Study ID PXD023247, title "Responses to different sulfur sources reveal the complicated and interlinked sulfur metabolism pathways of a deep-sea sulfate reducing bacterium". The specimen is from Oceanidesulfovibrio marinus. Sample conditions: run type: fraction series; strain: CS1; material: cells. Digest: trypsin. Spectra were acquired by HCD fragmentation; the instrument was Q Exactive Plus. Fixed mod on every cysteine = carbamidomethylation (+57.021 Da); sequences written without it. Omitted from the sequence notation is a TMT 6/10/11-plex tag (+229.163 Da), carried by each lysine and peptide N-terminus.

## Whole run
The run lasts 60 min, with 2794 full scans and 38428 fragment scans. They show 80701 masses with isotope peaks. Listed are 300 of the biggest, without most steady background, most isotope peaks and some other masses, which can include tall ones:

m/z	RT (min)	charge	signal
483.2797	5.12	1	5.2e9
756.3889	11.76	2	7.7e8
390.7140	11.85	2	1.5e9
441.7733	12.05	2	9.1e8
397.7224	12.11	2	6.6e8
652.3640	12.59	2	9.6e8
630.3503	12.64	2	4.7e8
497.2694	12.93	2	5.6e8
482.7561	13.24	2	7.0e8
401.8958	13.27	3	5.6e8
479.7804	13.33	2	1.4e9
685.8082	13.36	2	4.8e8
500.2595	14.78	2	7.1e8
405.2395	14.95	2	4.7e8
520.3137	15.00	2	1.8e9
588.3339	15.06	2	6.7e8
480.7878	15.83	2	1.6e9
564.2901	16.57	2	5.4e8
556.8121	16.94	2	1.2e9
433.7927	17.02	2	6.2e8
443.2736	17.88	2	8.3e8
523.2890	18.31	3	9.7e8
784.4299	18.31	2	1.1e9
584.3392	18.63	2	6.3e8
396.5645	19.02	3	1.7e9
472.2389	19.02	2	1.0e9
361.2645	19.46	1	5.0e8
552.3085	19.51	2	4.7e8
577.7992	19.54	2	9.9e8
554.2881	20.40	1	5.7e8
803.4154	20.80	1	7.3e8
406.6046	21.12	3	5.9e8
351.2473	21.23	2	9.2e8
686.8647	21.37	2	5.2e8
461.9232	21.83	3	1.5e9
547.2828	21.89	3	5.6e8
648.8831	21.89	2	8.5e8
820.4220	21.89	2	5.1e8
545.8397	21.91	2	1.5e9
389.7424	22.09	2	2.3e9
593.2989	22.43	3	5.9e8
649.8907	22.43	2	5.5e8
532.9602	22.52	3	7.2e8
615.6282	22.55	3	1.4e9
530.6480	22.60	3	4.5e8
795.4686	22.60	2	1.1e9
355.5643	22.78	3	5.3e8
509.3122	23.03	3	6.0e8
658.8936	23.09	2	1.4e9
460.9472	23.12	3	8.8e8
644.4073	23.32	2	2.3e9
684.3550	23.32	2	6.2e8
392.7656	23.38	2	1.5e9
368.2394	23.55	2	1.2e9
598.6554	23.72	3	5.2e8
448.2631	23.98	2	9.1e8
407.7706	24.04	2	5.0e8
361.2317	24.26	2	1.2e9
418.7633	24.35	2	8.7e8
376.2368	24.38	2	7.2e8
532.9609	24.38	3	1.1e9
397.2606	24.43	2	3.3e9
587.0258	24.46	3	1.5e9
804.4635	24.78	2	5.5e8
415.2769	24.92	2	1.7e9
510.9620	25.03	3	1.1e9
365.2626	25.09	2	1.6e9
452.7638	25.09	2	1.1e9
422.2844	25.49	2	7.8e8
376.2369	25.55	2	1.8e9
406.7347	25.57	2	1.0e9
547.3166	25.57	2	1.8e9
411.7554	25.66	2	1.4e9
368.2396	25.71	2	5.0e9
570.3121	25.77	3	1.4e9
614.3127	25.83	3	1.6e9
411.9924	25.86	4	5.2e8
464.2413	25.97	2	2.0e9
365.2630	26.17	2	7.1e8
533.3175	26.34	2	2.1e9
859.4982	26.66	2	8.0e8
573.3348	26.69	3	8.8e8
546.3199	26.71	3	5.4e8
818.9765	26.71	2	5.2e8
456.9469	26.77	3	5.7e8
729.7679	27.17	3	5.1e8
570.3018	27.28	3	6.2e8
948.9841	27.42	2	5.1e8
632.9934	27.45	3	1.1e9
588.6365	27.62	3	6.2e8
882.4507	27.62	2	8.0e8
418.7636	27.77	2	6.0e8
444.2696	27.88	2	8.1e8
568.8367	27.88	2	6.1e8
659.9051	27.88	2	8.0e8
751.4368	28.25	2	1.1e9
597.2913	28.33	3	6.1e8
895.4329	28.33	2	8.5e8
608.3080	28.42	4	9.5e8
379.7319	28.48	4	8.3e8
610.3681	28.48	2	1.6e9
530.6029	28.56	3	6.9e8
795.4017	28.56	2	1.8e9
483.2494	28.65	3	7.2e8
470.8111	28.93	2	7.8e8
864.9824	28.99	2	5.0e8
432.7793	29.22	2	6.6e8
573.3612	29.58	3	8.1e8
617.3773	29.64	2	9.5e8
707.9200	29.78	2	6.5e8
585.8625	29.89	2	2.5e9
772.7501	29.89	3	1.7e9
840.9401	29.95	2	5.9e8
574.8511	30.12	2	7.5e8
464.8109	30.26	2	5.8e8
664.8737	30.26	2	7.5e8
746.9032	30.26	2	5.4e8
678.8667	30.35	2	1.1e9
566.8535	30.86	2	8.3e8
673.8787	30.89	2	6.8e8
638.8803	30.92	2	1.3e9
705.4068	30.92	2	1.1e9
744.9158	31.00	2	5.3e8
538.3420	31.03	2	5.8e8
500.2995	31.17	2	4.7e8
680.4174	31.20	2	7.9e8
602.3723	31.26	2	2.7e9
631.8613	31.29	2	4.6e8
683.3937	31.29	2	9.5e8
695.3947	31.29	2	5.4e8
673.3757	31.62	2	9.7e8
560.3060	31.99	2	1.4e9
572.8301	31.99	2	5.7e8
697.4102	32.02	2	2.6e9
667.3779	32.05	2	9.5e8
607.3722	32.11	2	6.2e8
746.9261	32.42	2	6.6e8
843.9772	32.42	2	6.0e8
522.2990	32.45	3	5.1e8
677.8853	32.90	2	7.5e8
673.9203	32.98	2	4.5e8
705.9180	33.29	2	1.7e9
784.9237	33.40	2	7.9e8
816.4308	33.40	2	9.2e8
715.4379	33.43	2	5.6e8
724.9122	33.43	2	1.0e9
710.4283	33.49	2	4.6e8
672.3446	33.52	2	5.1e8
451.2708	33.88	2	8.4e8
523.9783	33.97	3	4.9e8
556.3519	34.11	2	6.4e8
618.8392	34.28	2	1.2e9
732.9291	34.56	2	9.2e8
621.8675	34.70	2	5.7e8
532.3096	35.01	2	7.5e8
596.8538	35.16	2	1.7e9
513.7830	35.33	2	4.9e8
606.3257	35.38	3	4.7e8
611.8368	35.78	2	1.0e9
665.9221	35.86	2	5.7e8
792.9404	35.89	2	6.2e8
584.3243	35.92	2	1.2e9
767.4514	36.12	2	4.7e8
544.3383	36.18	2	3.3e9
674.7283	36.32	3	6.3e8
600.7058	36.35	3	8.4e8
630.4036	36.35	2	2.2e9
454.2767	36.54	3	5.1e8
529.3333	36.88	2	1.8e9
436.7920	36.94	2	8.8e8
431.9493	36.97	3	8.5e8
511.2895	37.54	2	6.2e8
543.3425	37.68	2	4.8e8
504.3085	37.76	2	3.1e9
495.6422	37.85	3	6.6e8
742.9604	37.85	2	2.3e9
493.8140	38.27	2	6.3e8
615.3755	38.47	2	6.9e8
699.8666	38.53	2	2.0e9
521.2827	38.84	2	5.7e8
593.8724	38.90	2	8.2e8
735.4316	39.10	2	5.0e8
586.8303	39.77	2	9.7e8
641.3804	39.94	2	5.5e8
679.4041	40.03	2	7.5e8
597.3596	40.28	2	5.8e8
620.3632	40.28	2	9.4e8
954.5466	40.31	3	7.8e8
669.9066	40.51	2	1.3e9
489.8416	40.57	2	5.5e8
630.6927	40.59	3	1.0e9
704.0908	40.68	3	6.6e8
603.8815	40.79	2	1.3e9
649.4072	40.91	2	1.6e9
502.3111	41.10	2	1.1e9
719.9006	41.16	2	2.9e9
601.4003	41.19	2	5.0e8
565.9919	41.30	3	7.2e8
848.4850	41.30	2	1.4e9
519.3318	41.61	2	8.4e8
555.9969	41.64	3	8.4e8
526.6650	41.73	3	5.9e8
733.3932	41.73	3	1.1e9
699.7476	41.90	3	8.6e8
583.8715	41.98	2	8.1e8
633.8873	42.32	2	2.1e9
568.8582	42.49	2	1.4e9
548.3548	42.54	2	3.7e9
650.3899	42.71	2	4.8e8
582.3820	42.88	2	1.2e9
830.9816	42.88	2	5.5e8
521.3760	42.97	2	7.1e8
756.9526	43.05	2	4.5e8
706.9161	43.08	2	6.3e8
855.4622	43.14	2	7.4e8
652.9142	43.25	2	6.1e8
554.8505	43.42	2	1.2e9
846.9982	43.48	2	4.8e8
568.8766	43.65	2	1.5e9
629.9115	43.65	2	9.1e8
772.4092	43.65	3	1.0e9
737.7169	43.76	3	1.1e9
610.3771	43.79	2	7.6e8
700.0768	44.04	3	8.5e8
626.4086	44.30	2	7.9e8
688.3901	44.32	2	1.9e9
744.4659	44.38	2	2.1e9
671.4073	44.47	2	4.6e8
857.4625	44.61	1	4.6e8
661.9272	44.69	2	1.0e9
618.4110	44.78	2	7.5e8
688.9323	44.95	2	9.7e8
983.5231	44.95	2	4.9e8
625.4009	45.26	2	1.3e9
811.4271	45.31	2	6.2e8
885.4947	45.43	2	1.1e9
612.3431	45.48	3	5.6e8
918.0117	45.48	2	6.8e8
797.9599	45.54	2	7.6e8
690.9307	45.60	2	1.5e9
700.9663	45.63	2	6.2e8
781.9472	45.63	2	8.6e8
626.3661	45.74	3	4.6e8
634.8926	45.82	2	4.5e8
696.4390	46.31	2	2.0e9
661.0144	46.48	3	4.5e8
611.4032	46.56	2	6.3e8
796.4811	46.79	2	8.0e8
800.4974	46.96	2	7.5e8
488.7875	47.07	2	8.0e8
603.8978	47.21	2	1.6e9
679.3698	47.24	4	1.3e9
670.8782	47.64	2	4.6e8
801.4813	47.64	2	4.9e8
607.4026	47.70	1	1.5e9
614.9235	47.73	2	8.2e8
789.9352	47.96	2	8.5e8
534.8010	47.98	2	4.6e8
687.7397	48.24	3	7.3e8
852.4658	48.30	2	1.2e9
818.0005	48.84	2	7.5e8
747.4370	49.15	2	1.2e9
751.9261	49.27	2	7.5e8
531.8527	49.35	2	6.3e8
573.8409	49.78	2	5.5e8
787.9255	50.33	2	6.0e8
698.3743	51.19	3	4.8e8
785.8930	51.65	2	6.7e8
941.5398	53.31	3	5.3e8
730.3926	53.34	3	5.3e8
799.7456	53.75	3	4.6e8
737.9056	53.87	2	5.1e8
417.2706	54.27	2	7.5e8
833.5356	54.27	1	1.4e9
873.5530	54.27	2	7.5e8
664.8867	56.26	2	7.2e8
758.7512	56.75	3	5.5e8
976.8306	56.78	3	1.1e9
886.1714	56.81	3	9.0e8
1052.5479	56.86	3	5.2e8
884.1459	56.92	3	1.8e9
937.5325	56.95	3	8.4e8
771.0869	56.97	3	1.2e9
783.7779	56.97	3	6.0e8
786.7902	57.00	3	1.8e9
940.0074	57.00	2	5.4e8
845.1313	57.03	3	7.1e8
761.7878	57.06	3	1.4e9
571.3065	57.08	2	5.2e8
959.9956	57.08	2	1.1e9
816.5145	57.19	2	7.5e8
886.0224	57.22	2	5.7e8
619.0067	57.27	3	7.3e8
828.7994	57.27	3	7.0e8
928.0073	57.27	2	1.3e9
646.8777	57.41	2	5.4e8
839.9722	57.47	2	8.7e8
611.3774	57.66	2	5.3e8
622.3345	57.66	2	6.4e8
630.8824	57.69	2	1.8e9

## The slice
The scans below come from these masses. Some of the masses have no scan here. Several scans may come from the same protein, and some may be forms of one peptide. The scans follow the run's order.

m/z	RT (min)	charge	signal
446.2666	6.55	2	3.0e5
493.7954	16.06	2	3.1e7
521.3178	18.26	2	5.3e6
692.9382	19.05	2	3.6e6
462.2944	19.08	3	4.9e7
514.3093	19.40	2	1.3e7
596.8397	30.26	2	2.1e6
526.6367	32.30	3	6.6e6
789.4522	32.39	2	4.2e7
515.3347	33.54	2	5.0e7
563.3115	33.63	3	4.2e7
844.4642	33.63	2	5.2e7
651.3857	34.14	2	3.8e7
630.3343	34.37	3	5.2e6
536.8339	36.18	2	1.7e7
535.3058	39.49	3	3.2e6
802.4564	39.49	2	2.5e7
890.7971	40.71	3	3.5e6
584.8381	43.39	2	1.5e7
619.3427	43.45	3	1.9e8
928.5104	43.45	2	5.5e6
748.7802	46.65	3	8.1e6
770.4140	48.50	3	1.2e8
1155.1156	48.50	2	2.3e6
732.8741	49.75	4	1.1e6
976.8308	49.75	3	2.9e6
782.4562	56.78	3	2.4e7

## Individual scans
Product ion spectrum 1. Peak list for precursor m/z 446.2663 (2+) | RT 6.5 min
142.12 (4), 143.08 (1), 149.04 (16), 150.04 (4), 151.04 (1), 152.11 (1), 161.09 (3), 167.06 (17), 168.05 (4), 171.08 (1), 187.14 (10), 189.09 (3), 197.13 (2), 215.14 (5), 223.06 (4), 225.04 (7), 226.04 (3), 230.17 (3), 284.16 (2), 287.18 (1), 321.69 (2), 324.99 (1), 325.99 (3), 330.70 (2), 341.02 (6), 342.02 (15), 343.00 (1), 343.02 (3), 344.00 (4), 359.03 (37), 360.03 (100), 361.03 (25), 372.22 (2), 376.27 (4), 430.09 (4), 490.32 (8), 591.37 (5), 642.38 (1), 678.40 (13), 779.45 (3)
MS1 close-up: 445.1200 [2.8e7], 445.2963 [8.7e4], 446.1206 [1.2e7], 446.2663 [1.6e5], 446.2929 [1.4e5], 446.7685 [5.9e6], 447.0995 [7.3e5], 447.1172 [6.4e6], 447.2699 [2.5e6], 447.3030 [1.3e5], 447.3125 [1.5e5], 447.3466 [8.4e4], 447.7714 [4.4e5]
Putative IDs: not identified

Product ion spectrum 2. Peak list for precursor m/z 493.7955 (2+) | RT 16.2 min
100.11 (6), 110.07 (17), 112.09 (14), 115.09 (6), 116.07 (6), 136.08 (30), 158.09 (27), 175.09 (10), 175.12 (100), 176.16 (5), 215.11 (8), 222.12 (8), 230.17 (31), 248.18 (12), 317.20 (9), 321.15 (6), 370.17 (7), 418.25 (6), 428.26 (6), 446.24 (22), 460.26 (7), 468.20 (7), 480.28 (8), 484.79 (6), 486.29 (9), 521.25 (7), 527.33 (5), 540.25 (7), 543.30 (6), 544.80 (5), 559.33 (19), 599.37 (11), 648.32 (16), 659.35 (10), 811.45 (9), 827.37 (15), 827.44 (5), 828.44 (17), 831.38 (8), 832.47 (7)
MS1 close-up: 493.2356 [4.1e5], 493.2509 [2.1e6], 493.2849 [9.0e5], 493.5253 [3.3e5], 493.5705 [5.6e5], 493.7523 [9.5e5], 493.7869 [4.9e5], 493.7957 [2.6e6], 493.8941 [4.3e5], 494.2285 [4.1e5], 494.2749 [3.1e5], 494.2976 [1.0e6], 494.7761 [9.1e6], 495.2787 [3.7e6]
Putative IDs:
1. TEVPVGR, 0.85
From: Molybdopterin molybdenumtransferase (E8L03_06910, A0ABX6NDJ7)
Fragment matches:
imm R-NH3	112.09
y1-NH3	158.09
y1	175.12
y2-NH3	215.11
cleaved tag	230.17
y4	428.26
b2	460.26
parent-H2O 2+	484.79
y5	527.33
b3	559.33

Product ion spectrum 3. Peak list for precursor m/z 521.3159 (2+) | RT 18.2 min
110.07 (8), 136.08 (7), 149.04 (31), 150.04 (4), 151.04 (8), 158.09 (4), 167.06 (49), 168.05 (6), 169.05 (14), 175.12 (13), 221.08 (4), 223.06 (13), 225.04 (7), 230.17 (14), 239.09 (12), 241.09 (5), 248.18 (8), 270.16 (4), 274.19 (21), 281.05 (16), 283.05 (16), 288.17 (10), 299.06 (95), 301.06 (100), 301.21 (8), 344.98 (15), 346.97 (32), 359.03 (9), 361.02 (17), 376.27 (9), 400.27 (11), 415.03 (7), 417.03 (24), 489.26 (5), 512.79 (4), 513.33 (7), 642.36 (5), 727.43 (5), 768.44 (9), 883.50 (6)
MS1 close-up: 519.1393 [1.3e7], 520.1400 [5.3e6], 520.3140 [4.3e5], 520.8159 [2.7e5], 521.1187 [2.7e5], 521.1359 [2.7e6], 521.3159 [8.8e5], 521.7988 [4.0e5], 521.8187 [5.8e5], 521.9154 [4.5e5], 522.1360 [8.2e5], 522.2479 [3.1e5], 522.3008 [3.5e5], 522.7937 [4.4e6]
Putative IDs:
1. AVPAAEVR, 0.65
From: histidine kinase (E8L03_18165, A0ABX6NJA9), if the peptide is right
Fragment matches:
y1-NH3	158.09
y1	175.12
cleaved tag	230.17
y2	274.19
b1	301.21
b2	400.27
y6	642.36
b6	768.44

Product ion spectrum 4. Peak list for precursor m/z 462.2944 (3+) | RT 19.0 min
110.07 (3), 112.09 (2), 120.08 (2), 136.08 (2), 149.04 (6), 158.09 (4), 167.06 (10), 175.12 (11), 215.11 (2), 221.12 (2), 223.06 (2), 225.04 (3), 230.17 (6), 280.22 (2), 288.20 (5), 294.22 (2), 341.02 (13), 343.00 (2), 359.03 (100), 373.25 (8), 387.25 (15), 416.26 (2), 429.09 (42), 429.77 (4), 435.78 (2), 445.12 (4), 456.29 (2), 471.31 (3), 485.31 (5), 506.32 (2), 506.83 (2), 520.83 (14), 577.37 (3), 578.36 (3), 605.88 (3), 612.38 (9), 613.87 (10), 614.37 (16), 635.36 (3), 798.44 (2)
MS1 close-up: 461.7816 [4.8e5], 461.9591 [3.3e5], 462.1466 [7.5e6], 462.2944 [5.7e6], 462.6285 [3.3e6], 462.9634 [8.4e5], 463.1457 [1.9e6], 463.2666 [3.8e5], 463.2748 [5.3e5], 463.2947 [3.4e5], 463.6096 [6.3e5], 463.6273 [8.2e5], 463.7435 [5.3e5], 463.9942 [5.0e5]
Putative IDs:
1. KGEPVAIGR, 0.99
From: Glutamate synthase (NADPH), homotetrameric (gltA, A0A6P1ZBI1)
Fragment matches:
imm R-NH3	112.09
y1-NH3	158.09
y1	175.12
y2-NH3	215.11
cleaved tag	230.17
b1 2+	294.22
b3 2+	387.25
y4	416.26
b4 2+	435.78
parent-H2O 3+	456.29
b5 2+	485.31
b6 2+	520.83
b7 2+	577.37
b8 2+	605.88
y6	612.38
y8	798.44

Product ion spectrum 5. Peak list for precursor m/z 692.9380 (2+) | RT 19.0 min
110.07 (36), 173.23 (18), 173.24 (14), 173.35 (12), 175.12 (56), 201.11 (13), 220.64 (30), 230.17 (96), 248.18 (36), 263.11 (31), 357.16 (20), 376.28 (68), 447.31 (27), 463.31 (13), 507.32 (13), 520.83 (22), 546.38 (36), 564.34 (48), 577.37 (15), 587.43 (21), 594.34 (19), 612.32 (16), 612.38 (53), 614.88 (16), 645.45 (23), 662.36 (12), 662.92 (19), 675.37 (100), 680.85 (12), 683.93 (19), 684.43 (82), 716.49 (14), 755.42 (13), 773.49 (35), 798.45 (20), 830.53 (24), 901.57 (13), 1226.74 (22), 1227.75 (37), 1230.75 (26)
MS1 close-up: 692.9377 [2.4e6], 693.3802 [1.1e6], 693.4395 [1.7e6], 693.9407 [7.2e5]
The same neutral mass as scan 4, at another charge and at about the same time. The peaks in common include scan 4's b6 2+, b7 2+, y1, y6 and y8.
Putative IDs:
1. KGEPVAIGR, 0.99
From: Glutamate synthase (NADPH), homotetrameric (gltA, A0A6P1ZBI1)
Fragment matches:
y1	175.12
cleaved tag	230.17
b6 2+	520.83
b7 2+	577.37
b1	587.43
y6	612.38
parent-H2O 2+	683.93
parent-NH3 2+	684.43
b3	773.49
y8	798.45

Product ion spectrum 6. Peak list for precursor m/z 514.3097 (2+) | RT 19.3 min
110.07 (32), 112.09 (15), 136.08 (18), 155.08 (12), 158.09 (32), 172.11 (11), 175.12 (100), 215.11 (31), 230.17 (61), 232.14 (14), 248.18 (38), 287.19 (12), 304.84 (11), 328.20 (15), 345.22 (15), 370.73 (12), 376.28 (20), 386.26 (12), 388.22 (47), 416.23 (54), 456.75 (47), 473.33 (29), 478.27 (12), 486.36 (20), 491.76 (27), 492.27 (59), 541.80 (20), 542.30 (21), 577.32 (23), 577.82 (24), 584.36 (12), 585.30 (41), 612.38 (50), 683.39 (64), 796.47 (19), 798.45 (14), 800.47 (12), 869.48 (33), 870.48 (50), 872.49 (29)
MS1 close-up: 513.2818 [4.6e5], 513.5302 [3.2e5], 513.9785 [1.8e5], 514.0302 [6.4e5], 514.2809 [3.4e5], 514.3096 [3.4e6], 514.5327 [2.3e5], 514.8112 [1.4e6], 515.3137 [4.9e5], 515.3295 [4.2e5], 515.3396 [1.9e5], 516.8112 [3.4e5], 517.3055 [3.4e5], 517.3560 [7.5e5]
Against scan 5, this peptide measures about 357.26 Da lighter. The peaks in common include that scan's y1 and y6. Shifted by that mass: that scan's b3 to 416.23 (b2 here).
Putative IDs:
1. GEPVAIGR, 0.98
From: Glutamate synthase (NADPH), homotetrameric (gltA, A0A6P1ZBI1)
Fragment matches:
imm R-NH3	112.09
y1-NH3	158.09
y1	175.12
y2-NH3	215.11
cleaved tag	230.17
y2	232.14
b1	287.19
y3-NH3	328.20
y3	345.22
b2	416.23
y6	612.38
b5	683.39
b6	796.47

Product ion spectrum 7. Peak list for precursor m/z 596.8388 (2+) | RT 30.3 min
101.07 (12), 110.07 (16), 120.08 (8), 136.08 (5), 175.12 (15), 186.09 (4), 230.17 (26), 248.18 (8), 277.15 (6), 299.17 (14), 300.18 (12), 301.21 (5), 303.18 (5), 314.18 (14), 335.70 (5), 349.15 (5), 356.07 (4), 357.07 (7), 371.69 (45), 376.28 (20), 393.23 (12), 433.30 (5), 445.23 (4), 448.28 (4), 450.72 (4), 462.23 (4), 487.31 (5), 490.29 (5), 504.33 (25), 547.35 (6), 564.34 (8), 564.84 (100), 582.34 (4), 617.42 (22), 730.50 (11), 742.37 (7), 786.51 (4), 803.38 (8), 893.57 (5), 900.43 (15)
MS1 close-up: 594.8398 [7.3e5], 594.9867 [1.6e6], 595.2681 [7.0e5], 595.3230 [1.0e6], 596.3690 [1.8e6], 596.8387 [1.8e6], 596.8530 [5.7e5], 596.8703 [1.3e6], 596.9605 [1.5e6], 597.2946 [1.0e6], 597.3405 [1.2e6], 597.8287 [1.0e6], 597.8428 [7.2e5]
Putative IDs:
1. AFVPAVM[+15.9949]GR, 0.45
From: Molybdopterin molybdenumtransferase (E8L03_06910, A0ABX6NDJ7), if the peptide is right
Fragment matches:
imm F	120.08
y1	175.12
cleaved tag	230.17
b1	301.21
b2	448.28
b3	547.35
parent-CH4SO 2+	564.84
y6-CH4SO	582.34

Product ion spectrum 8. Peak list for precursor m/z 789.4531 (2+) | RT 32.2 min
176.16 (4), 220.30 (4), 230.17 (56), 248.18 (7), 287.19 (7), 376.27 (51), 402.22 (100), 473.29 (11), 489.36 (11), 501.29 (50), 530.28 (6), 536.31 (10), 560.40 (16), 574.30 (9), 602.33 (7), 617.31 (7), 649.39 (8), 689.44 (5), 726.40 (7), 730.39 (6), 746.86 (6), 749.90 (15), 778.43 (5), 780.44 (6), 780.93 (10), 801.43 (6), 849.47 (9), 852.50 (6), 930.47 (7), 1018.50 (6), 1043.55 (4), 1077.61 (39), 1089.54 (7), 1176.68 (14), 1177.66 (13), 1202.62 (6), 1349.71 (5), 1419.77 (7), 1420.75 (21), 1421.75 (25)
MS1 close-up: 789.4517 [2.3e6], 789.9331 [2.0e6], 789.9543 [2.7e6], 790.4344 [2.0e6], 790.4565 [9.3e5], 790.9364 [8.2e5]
Putative IDs:
1. GDVPGAYEAIK, 0.99
From: Glutamate synthase (NADPH), homotetrameric (gltA, A0A6P1ZBI1)
Fragment matches:
cleaved tag	230.17
b1	287.19
y1	376.27
b2	402.22
a3	473.29
y2	489.36
b3	501.29
y3	560.40
y4	689.44
b6	726.40
parent-H2O 2+	780.44
parent-NH3 2+	780.93
y5	852.50
b8	1018.50
y8	1077.61
b9	1089.54
y9	1176.68
b10	1202.62

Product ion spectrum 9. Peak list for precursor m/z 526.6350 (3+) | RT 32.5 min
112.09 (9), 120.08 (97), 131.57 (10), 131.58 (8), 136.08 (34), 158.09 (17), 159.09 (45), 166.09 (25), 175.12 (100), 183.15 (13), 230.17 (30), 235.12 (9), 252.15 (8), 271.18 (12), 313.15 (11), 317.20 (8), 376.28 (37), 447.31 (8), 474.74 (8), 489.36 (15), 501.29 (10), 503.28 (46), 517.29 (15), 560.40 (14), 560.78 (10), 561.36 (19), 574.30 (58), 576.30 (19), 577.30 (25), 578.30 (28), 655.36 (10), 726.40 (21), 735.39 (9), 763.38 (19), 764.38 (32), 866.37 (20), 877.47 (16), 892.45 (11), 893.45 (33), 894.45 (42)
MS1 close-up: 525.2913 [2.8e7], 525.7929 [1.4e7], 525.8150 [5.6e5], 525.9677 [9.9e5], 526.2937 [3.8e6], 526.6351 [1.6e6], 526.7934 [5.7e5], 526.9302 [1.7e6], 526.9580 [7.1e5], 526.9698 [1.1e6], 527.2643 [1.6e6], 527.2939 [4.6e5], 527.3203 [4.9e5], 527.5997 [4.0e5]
The same neutral mass as scan 8, at another charge and at about the same time. Recurring here: scan 8's b3, b6, y1, y2 and y3.
Putative IDs:
1. GDVPGAYEAIK, 0.90
From: Glutamate synthase (NADPH), homotetrameric (gltA, A0A6P1ZBI1)
Fragment matches:
imm Y	136.08
cleaved tag	230.17
y1	376.28
y2	489.36
b3	501.29
y3	560.40
b5	655.36
b6	726.40

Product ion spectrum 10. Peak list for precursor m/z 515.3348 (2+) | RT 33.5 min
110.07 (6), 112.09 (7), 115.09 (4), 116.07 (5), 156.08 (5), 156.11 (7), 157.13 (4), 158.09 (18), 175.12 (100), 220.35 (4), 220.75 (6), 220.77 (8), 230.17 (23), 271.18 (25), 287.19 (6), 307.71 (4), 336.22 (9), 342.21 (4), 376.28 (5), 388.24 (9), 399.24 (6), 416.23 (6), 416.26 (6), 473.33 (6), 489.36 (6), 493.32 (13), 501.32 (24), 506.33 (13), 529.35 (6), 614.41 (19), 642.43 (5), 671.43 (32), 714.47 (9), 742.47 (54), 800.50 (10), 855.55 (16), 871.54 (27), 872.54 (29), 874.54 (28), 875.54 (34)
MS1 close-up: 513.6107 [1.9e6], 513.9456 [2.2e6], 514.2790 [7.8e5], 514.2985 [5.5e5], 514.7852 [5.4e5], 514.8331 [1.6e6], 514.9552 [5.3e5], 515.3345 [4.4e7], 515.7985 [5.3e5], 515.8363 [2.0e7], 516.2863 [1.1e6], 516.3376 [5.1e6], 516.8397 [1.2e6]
Putative IDs:
1. GTIIGALR, 0.50
2. GTILGALR, 0.50
These differ only by I and L, which have the same mass.
From: Bax inhibitor-1/YccA family protein (E8L03_00110, A0ABX6N9Z9)
Fragment matches (best match):
imm R-NH3	112.09
y1-NH3	158.09
y1	175.12
cleaved tag	230.17
y2-NH3	271.18
b1	287.19
y3-NH3	342.21
b2	388.24
y4-NH3	399.24
y4	416.26
a3	473.33
b3	501.32
parent-H2O 2+	506.33
y5	529.35
b4	614.41
y6	642.43
b5	671.43
a6	714.47
b6	742.47
b7	855.55

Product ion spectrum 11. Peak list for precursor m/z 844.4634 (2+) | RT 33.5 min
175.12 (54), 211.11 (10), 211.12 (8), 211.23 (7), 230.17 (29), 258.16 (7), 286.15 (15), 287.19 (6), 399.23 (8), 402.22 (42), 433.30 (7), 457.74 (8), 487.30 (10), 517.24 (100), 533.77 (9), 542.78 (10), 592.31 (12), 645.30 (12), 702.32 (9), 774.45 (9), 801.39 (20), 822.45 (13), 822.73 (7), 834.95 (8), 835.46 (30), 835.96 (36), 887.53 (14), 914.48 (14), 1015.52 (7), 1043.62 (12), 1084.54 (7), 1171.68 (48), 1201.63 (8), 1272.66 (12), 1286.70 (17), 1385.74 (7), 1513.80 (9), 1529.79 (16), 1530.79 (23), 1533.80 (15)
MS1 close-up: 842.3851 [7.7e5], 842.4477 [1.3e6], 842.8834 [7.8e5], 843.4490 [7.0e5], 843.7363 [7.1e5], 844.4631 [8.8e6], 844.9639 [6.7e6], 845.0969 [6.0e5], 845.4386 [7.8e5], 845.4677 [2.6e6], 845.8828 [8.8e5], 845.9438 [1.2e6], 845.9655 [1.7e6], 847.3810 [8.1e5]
Putative IDs:
1. GDDQGVLTSVALQR, 0.99
From: Glutamate synthase (NADPH), homotetrameric (gltA, A0A6P1ZBI1)
Fragment matches:
y1	175.12
cleaved tag	230.17
y2-NH3	286.15
b1	287.19
y3-NH3	399.23
b2	402.22
y4	487.30
b3	517.24
b4	645.30
b5	702.32
y7	774.45
b6	801.39
parent-H2O 2+	835.46
parent-NH3 2+	835.96
y8	887.53
b7	914.48
b8	1015.52
y10	1043.62
b9-H2O	1084.54
y11	1171.68
b10	1201.63
b11	1272.66
y12	1286.70
b12	1385.74
b13	1513.80

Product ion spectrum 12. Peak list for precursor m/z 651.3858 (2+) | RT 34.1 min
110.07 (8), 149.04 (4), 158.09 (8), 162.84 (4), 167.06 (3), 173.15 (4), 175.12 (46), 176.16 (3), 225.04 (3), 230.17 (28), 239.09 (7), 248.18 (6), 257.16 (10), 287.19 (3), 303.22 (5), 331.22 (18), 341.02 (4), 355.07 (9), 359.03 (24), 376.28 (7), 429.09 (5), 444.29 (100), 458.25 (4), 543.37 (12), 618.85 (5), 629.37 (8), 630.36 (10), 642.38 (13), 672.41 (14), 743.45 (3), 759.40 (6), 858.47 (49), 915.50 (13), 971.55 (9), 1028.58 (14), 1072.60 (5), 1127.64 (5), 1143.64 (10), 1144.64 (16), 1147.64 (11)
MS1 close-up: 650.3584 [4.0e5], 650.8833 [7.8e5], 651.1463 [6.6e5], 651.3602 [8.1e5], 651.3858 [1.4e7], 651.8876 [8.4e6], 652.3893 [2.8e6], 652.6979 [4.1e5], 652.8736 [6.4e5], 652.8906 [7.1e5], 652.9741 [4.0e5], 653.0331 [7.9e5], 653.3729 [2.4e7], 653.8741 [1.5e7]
Putative IDs:
1. TLVEADGLVR, 0.99
From: Molybdopterin molybdenumtransferase (E8L03_06910, A0ABX6NDJ7)
Fragment matches:
y1-NH3	158.09
y1	175.12
cleaved tag	230.17
y2-NH3	257.16
a1	303.22
b1	331.22
y4	444.29
b3	543.37
y6	630.36
parent-H2O 2+	642.38
b4	672.41
b5	743.45
y7	759.40
b6	858.47
b7	915.50
y9	971.55
b8	1028.58

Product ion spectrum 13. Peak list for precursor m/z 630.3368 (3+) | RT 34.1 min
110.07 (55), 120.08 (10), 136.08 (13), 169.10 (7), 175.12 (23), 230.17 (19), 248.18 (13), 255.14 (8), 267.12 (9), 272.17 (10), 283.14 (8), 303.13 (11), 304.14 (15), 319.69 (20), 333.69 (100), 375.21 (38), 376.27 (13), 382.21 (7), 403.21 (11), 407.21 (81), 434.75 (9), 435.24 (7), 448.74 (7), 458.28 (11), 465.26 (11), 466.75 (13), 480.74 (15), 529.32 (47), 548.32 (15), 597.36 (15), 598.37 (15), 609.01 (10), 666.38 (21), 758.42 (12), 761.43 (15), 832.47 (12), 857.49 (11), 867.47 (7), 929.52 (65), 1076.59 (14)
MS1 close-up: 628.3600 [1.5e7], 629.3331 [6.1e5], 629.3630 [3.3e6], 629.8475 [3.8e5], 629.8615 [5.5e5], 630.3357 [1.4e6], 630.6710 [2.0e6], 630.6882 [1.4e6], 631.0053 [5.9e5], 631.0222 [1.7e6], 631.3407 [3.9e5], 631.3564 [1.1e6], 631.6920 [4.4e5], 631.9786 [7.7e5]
Putative IDs:
1. EVAHM[+15.9949]FPANVIYPR, 0.99
From: BRCT domain-containing protein (E8L03_08605, A0ABX6NEF4)
Fragment matches:
imm H	110.07
imm F	120.08
imm Y	136.08
internal-PA	169.10
y1	175.12
cleaved tag	230.17
y2-NH3	255.14
y2	272.17
internal-PAN	283.14
b4 2+	333.69
internal-PANV	382.21
b5 2+	407.21
y3	435.24
b2	458.28
y8 2+	465.26
b6 2+	480.74
b3	529.32
y4	548.32
parent-CH4SO 3+	609.01
b4	666.38
y6	761.43
y7	832.47
y8	929.52
y9	1076.59

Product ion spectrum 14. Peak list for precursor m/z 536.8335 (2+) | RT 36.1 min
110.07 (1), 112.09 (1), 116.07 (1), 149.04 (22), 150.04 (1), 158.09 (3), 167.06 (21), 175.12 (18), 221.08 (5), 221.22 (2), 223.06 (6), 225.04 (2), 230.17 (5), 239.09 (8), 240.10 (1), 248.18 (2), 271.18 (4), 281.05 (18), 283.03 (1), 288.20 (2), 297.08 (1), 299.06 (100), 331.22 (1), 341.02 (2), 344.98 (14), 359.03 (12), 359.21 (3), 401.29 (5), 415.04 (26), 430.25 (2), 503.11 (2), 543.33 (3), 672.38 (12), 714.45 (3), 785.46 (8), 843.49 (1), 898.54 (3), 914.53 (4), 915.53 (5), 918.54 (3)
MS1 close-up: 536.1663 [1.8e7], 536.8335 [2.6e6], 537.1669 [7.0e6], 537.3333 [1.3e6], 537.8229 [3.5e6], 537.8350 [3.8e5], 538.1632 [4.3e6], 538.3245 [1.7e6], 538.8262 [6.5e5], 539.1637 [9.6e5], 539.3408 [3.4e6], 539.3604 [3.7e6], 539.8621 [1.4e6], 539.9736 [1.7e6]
Putative IDs:
1. EAIELLR, 0.80
2. EALELIR, 0.20
These differ only by I and L, which have the same mass.
From: PAS domain-containing protein (DQK91_10345, A0A6P1ZG63)
Fragment matches (best match):
imm R-NH3	112.09
y1-NH3	158.09
y1	175.12
cleaved tag	230.17
y2-NH3	271.18
y2	288.20
a1	331.22
b1	359.21
y3	401.29
b2	430.25
b3	543.33
b4	672.38
y6	714.45
b5	785.46
b6	898.54

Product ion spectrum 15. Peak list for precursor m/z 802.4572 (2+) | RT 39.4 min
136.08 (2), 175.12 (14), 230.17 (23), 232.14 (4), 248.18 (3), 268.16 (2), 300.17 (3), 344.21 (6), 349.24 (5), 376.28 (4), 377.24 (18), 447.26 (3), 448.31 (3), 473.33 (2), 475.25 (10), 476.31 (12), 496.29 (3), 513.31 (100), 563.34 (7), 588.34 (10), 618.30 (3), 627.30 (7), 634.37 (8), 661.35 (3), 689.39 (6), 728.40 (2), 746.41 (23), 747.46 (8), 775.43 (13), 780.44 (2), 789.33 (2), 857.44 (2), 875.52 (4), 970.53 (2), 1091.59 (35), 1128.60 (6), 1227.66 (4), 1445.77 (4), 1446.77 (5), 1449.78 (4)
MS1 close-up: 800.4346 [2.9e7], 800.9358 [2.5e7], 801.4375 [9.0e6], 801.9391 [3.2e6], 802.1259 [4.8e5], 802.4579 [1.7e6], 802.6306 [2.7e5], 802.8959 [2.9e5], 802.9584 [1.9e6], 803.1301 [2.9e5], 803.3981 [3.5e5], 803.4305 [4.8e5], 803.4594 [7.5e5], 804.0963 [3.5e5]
Putative IDs:
1. FVSALQTDPVAAR, 0.99
From: ATP-binding protein (E8L03_10125, A0ABX6NF95)
Fragment matches:
y1	175.12
cleaved tag	230.17
internal-PVA	268.16
y3-NH3	300.17
a1	349.24
b1	377.24
a2	448.31
b2	476.31
y5-NH3	496.29
y5	513.31
b3	563.34
b4	634.37
b5	747.46
y8	857.44
b6	875.52
y9	970.53
b8	1091.59
y11	1128.60
y12	1227.66

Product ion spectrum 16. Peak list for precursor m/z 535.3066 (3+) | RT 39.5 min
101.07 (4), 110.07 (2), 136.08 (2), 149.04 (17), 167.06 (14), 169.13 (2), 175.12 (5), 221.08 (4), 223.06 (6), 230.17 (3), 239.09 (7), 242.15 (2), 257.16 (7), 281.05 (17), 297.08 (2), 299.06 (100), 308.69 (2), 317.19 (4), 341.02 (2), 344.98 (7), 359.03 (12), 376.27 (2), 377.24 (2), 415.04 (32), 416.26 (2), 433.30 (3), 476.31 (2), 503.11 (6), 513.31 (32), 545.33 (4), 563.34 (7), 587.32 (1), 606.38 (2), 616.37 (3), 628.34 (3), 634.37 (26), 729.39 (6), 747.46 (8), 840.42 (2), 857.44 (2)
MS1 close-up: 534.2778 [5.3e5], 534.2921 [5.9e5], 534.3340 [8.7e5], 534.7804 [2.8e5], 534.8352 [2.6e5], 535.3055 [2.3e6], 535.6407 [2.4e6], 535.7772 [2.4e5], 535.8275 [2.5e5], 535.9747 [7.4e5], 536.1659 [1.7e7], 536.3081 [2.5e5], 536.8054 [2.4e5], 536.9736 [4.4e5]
Same neutral mass as scan 15, in a different charge state and at about the same time. Shared peaks include that scan's b1, b2, b3, b4, b5, y1, y5 and y8.
Putative IDs:
1. FVSALQTDPVAAR, 0.99
From: ATP-binding protein (E8L03_10125, A0ABX6NF95)
Fragment matches:
imm Q	101.07
y1	175.12
cleaved tag	230.17
internal-VAA	242.15
y5 2+	257.16
y3	317.19
b1	377.24
y4	416.26
b2	476.31
y5	513.31
b3-H2O	545.33
b3	563.34
a4	606.38
b4-H2O	616.37
y6	628.34
b4	634.37
y7	729.39
b5	747.46
y8-NH3	840.42
y8	857.44

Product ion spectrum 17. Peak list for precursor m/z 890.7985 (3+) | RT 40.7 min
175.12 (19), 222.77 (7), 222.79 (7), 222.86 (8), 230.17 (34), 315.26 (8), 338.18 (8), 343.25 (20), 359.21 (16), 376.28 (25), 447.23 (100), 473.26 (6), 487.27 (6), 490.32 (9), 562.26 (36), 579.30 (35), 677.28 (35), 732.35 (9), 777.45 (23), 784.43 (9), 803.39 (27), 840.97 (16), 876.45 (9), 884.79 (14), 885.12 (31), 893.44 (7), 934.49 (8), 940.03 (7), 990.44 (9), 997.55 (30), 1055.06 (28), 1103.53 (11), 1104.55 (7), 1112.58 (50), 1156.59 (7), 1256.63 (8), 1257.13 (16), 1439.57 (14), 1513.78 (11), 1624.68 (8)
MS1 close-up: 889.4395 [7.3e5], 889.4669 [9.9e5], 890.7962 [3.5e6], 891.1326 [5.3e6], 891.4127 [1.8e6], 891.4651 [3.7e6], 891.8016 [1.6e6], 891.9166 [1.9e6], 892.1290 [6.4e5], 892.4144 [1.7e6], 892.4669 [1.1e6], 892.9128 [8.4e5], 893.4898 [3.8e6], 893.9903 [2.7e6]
Putative IDs:
1. EQNMAPTRPLSILVVDDDQGSR, 0.99
From: histidine kinase (E8L03_18165, A0ABX6NJA9)
Fragment matches:
y1	175.12
cleaved tag	230.17
b1	359.21
y4	447.23
b2	487.27
y5	562.26
b8 2+	579.30
y6	677.28
b4	732.35
b12 2+	784.43
b5	803.39
b13 2+	840.97
parent-H2O 3+	884.79
parent-NH3 3+	885.12
y17 2+	934.49
b15 2+	940.03
y9	990.44
b16 2+	997.55
b17 2+	1055.06
y10	1103.53
b18 2+	1112.58
y21 2+	1156.59
y14	1513.78

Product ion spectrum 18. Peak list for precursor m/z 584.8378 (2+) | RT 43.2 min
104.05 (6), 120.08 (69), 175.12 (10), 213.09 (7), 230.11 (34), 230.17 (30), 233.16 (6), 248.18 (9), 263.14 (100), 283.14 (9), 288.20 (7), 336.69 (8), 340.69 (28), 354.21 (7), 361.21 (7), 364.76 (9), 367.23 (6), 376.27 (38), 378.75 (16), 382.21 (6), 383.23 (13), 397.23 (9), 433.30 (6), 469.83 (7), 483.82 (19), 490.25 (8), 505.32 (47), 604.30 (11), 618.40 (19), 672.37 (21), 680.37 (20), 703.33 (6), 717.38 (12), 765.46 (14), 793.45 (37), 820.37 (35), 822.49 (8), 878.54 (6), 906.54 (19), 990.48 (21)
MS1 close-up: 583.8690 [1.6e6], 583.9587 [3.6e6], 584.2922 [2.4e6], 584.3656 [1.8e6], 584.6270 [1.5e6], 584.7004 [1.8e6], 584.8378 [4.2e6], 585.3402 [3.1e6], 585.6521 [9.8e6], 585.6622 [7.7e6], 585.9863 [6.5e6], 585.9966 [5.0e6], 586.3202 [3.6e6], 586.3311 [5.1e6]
Putative IDs:
1. HQAGGLLPF, 0.95
From: ATP-binding protein (E8L03_10125, A0ABX6NF95)
Fragment matches:
imm F	120.08
cleaved tag	230.17
y2	263.14
b5 2+	340.69
b1	367.23
b6 2+	397.23
b5	680.37
a6	765.46
b6	793.45
a7	878.54
b7	906.54

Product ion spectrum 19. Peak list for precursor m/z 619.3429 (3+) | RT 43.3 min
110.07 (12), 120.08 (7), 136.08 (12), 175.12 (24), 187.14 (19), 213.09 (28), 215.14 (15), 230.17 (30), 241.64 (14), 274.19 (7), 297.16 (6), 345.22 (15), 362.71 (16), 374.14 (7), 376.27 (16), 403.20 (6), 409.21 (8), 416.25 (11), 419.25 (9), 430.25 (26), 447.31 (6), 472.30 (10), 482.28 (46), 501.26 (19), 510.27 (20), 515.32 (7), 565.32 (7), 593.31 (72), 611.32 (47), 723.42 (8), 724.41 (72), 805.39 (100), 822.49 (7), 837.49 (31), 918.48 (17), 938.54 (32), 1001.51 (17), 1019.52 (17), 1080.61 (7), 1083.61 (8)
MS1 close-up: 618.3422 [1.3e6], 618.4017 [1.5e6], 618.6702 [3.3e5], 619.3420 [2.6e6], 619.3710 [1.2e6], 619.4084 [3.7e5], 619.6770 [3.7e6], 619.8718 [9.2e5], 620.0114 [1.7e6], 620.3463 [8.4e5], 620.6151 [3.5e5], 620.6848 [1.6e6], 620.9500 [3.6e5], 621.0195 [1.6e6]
Putative IDs:
1. AEYPDITIIEHAVR, 0.99
From: Indolepyruvate ferredoxin oxidoreductase (DQK91_13380, A0A6P1ZF46)
Fragment matches:
imm H	110.07
imm Y	136.08
y1	175.12
internal-IT-CO	187.14
internal-PD	213.09
internal-IT	215.14
cleaved tag	230.17
y4 2+	241.64
y2	274.19
y5-H2O 2+	297.16
y3	345.22
y6 2+	362.71
y7 2+	419.25
b2	430.25
y4	482.28
a3	565.32
b3	593.31
y5	611.32
y6	724.41
b5	805.39
y7	837.49
b6	918.48
y8	938.54
b7-H2O	1001.51
b7	1019.52

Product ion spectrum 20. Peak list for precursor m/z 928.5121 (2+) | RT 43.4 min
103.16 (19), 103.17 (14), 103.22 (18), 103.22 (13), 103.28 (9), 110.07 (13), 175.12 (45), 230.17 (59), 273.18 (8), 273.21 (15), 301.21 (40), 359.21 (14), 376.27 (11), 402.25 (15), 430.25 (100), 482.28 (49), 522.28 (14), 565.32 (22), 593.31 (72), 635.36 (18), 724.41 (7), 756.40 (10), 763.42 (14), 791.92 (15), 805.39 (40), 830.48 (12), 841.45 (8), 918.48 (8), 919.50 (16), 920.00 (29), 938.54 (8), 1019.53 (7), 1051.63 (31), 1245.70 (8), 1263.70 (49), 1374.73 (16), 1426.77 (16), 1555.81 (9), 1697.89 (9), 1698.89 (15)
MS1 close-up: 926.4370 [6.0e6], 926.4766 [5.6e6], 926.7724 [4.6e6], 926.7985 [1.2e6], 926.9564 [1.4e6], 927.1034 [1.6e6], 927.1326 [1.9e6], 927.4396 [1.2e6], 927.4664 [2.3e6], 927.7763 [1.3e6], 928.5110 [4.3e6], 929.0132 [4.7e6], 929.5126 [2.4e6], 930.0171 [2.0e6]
The same neutral mass as scan 19, in a different charge state and at about the same time. The peaks in common include that scan's b3, b5, b6, b7, y1, y4, y6 and y8.
Putative IDs:
1. AEYPDITIIEHAVR, 0.99
From: Indolepyruvate ferredoxin oxidoreductase (DQK91_13380, A0A6P1ZF46)
Fragment matches:
imm H	110.07
y1	175.12
cleaved tag	230.17
a1	273.21
b1	301.21
a2	402.25
b2	430.25
y4	482.28
a3	565.32
b3	593.31
y6	724.41
b11 2+	756.40
b12 2+	791.92
b5	805.39
b13 2+	841.45
b6	918.48
parent-H2O 2+	919.50
parent-NH3 2+	920.00
y8	938.54
b7	1019.53
y9	1051.63
b9	1245.70
y11	1263.70
b10	1374.73
y12	1426.77
y13	1555.81

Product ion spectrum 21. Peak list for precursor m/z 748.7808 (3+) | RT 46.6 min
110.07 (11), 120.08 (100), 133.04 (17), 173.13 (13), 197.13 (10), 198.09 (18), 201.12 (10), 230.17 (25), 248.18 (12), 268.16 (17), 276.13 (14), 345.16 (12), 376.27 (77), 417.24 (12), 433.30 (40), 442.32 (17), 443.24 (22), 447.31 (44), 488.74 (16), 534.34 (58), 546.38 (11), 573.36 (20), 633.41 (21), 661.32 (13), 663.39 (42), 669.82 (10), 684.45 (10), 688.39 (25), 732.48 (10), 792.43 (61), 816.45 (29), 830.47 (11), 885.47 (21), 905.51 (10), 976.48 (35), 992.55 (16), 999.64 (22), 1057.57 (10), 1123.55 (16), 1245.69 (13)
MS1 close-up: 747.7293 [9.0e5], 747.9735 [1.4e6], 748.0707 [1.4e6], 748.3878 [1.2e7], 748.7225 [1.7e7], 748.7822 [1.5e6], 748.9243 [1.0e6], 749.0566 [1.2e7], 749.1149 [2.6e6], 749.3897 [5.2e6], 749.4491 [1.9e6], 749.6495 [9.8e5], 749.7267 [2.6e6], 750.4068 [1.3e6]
Putative IDs:
1. GVVVSSTESVAPVAVSLGK, 0.90
From: Indolepyruvate ferredoxin oxidoreductase (DQK91_13380, A0A6P1ZF46)
Fragment matches:
cleaved tag	230.17
internal-VAP	268.16
y1	376.27
y2	433.30
y3	546.38
y4	633.41
y5	732.48
y8	999.64
b9-H2O	1057.57
b11	1245.69

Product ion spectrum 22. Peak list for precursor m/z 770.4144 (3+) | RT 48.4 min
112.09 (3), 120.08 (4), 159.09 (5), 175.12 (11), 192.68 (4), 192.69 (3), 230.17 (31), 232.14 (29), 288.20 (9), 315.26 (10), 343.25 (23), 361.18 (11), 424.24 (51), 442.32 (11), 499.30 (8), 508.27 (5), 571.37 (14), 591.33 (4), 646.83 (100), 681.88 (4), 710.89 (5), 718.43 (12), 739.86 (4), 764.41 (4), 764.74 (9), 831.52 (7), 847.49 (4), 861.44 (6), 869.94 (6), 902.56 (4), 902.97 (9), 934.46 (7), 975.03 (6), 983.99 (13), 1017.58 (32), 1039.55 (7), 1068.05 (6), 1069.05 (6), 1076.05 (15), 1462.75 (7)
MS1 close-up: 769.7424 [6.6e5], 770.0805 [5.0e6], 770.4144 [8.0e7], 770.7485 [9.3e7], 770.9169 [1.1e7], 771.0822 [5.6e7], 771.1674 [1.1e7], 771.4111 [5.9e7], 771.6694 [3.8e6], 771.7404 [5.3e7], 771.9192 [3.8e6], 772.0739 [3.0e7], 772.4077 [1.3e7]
Putative IDs:
1. IVEFLADGCLDKEEGR, 0.99
From: BRCT domain-containing protein (E8L03_08605, A0ABX6NEF4)
Fragment matches:
imm R-NH3	112.09
imm F	120.08
y1	175.12
cleaved tag	230.17
y2	232.14
a1	315.26
b1	343.25
y3	361.18
y5 2+	424.24
b2	442.32
b3	571.37
y9 2+	646.83
b4	718.43
y11 2+	739.86
parent-H2O 3+	764.41
parent-NH3 3+	764.74
b5	831.52
y5	847.49
y13 2+	869.94
b6	902.56
y14 2+	934.46
b13 2+	975.03
y15 2+	983.99
b7	1017.58
b14 2+	1039.55
b15 2+	1068.05
b11	1462.75

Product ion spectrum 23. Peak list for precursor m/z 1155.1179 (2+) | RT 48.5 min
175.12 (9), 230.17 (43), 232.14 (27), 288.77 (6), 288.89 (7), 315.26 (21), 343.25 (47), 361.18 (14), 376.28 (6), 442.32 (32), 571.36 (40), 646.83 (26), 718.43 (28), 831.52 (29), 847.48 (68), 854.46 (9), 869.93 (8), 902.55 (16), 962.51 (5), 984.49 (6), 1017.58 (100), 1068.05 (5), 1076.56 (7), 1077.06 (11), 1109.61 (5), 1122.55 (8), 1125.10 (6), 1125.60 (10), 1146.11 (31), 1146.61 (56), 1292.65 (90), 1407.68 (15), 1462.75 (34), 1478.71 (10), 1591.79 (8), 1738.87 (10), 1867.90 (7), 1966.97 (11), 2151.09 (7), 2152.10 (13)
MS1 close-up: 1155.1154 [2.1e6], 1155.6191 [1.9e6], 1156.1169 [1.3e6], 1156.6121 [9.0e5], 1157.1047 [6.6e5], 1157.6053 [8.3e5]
The same neutral mass as scan 22, in a different charge state and at about the same time. Recurring here: scan 22's b11, b15 2+, y1, y2, y3, y5, y9 2+ and y13 2+.
Putative IDs:
1. IVEFLADGCLDKEEGR, 0.99
From: BRCT domain-containing protein (E8L03_08605, A0ABX6NEF4)
Fragment matches:
y1	175.12
cleaved tag	230.17
y2	232.14
a1	315.26
b1	343.25
y3	361.18
b2	442.32
b3	571.36
y9 2+	646.83
b4	718.43
b5	831.52
y5	847.48
y13 2+	869.93
b6	902.55
y6	962.51
b7	1017.58
b15 2+	1068.05
parent-H2O 2+	1146.11
parent-NH3 2+	1146.61
y9	1292.65
y10	1407.68
b11	1462.75
y11	1478.71
y12	1591.79
y13	1738.87
y14	1867.90
y15	1966.97

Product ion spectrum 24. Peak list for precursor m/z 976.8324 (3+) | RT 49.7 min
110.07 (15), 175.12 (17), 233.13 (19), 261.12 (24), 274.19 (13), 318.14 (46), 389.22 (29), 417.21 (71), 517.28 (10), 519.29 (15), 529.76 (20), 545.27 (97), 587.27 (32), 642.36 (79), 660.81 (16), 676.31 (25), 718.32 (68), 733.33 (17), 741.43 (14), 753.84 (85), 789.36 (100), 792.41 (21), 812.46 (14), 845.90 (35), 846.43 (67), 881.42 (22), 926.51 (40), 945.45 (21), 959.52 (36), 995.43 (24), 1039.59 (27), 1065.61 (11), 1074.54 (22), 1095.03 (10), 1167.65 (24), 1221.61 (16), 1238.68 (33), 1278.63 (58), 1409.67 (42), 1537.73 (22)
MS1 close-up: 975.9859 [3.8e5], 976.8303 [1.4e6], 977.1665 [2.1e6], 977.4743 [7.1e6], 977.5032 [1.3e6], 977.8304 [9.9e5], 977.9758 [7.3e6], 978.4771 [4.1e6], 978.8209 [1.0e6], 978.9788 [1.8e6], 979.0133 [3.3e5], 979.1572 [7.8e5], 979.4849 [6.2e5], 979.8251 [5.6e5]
Putative IDs:
1. ADSFAAHEDFDAALAQLNAVPAAEVR, 0.99
From: histidine kinase (E8L03_18165, A0ABX6NJA9)
Fragment matches:
imm H	110.07
y1	175.12
y2	274.19
b8 2+	529.76
b9 2+	587.27
y6	642.36
b10 2+	660.81
b11 2+	718.32
y7	741.43
b12 2+	753.84
b13 2+	789.36
b6	792.41
y8	812.46
b14 2+	845.90
b15 2+	881.42
y9	926.51
b16 2+	945.45
y10	1039.59
y11	1167.65
y12	1238.68

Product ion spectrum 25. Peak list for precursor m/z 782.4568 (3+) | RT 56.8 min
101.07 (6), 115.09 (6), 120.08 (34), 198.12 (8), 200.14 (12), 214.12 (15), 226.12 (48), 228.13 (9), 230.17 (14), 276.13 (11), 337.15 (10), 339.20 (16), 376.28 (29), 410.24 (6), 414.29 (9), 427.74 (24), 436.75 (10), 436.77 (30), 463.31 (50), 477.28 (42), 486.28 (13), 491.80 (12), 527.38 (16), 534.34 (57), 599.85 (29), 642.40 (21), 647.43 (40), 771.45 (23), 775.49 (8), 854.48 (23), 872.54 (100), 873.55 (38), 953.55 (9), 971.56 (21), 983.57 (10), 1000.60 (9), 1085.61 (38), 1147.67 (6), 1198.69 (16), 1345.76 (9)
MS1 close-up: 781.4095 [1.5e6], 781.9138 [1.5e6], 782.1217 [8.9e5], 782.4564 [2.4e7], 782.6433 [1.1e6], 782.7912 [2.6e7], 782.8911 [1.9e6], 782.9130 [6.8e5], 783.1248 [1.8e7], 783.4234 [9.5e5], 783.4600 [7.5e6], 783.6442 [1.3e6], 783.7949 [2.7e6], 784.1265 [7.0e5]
Putative IDs:
1. AIIDETVNLFQPQLASK, 0.99
From: histidine kinase (E8L03_18165, A0ABX6NJA9)
Fragment matches:
imm Q	101.07
imm F	120.08
internal-QP-CO	198.12
internal-NL-CO	200.14
internal-VN	214.12
internal-QP	226.12
internal-NL	228.13
cleaved tag	230.17
internal-FQ	276.13
internal-PQL	339.20
y1	376.28
internal-PQLA	410.24
b2	414.29
y6 2+	436.77
y2	463.31
y7-H2O 2+	491.80
b3	527.38
y3	534.34
b4	642.40
y4	647.43
b5	771.45
y5	775.49
b6-H2O	854.48
y6	872.54
b7-H2O	953.55
b7	971.56
y7-NH3	983.57
y7	1000.60
b8	1085.61
y8	1147.67
b9	1198.69
b10	1345.76

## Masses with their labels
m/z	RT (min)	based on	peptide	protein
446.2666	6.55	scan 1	unknown	-
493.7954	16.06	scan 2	TEVPVGR	Molybdopterin molybdenumtransferase (A0ABX6NDJ7)
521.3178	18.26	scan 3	AVPAAEVR (uncertain)	histidine kinase (A0ABX6NJA9), if the peptide is right
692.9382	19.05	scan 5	KGEPVAIGR	gltA
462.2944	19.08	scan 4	KGEPVAIGR	gltA
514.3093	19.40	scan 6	GEPVAIGR	gltA
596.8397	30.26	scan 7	AFVPAVM[+15.9949]GR (only a guess)	Molybdopterin molybdenumtransferase (A0ABX6NDJ7), if the peptide is right
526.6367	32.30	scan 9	GDVPGAYEAIK	gltA
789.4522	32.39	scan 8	GDVPGAYEAIK	gltA
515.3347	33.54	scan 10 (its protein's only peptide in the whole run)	GTIIGALR (I or L uncertain)	Bax inhibitor-1/YccA family protein (A0ABX6N9Z9) (rests on one peptide)
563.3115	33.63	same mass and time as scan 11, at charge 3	GDDQGVLTSVALQR	gltA
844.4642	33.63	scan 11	GDDQGVLTSVALQR	gltA
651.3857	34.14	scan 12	TLVEADGLVR	Molybdopterin molybdenumtransferase (A0ABX6NDJ7)
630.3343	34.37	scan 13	EVAHM[+15.9949]FPANVIYPR	BRCT domain-containing protein (A0ABX6NEF4)
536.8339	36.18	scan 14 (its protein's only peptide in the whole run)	EAIELLR (I or L uncertain)	PAS domain-containing protein (A0A6P1ZG63) (rests on one peptide)
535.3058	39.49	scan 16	FVSALQTDPVAAR	ATP-binding protein (A0ABX6NF95)
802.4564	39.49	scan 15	FVSALQTDPVAAR	ATP-binding protein (A0ABX6NF95)
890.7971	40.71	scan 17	EQNMAPTRPLSILVVDDDQGSR	histidine kinase (A0ABX6NJA9)
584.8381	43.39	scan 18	HQAGGLLPF	ATP-binding protein (A0ABX6NF95)
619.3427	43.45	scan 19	AEYPDITIIEHAVR	Indolepyruvate ferredoxin oxidoreductase (A0A6P1ZF46)
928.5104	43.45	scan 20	AEYPDITIIEHAVR	Indolepyruvate ferredoxin oxidoreductase (A0A6P1ZF46)
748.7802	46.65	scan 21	GVVVSSTESVAPVAVSLGK	Indolepyruvate ferredoxin oxidoreductase (A0A6P1ZF46)
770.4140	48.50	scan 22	IVEFLADGCLDKEEGR	BRCT domain-containing protein (A0ABX6NEF4)
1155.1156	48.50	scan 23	IVEFLADGCLDKEEGR	BRCT domain-containing protein (A0ABX6NEF4)
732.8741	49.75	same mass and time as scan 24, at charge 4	ADSFAAHEDFDAALAQLNAVPAAEVR	histidine kinase (A0ABX6NJA9)
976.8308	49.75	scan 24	ADSFAAHEDFDAALAQLNAVPAAEVR	histidine kinase (A0ABX6NJA9)
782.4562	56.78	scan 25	AIIDETVNLFQPQLASK	histidine kinase (A0ABX6NJA9)

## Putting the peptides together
- Scans 2 and 12: 2 peptides of Molybdopterin molybdenumtransferase (E8L03_06910, A0ABX6NDJ7). These scans cover residues 182-188 and 397-406 of its 436 residues. Scan 7 may belong here too.
- Scans 4, 5, 6, 8, 9 and 11: 4 peptides of Glutamate synthase (NADPH), homotetrameric (gltA, A0A6P1ZBI1). These scans cover residues 80-90, 118-126 and 363-376 of its 483 residues.
- Scans 13, 22 and 23: 2 peptides of BRCT domain-containing protein (E8L03_08605, A0ABX6NEF4). These scans cover residues 52-81 of its 233 residues.
- Scans 15, 16 and 18: 2 peptides of ATP-binding protein (E8L03_10125, A0ABX6NF95). These scans cover residues 91-103 and 188-196 of its 414 residues.
- Scans 17, 24 and 25: 3 peptides of histidine kinase (E8L03_18165, A0ABX6NJA9). These scans cover residues 203-228, 486-502 and 650-671 of its 800 residues. Scan 3 may belong here too.
- Scans 19, 20 and 21: 2 peptides of Indolepyruvate ferredoxin oxidoreductase (DQK91_13380, A0A6P1ZF46). These scans cover residues 90-122 of its 199 residues.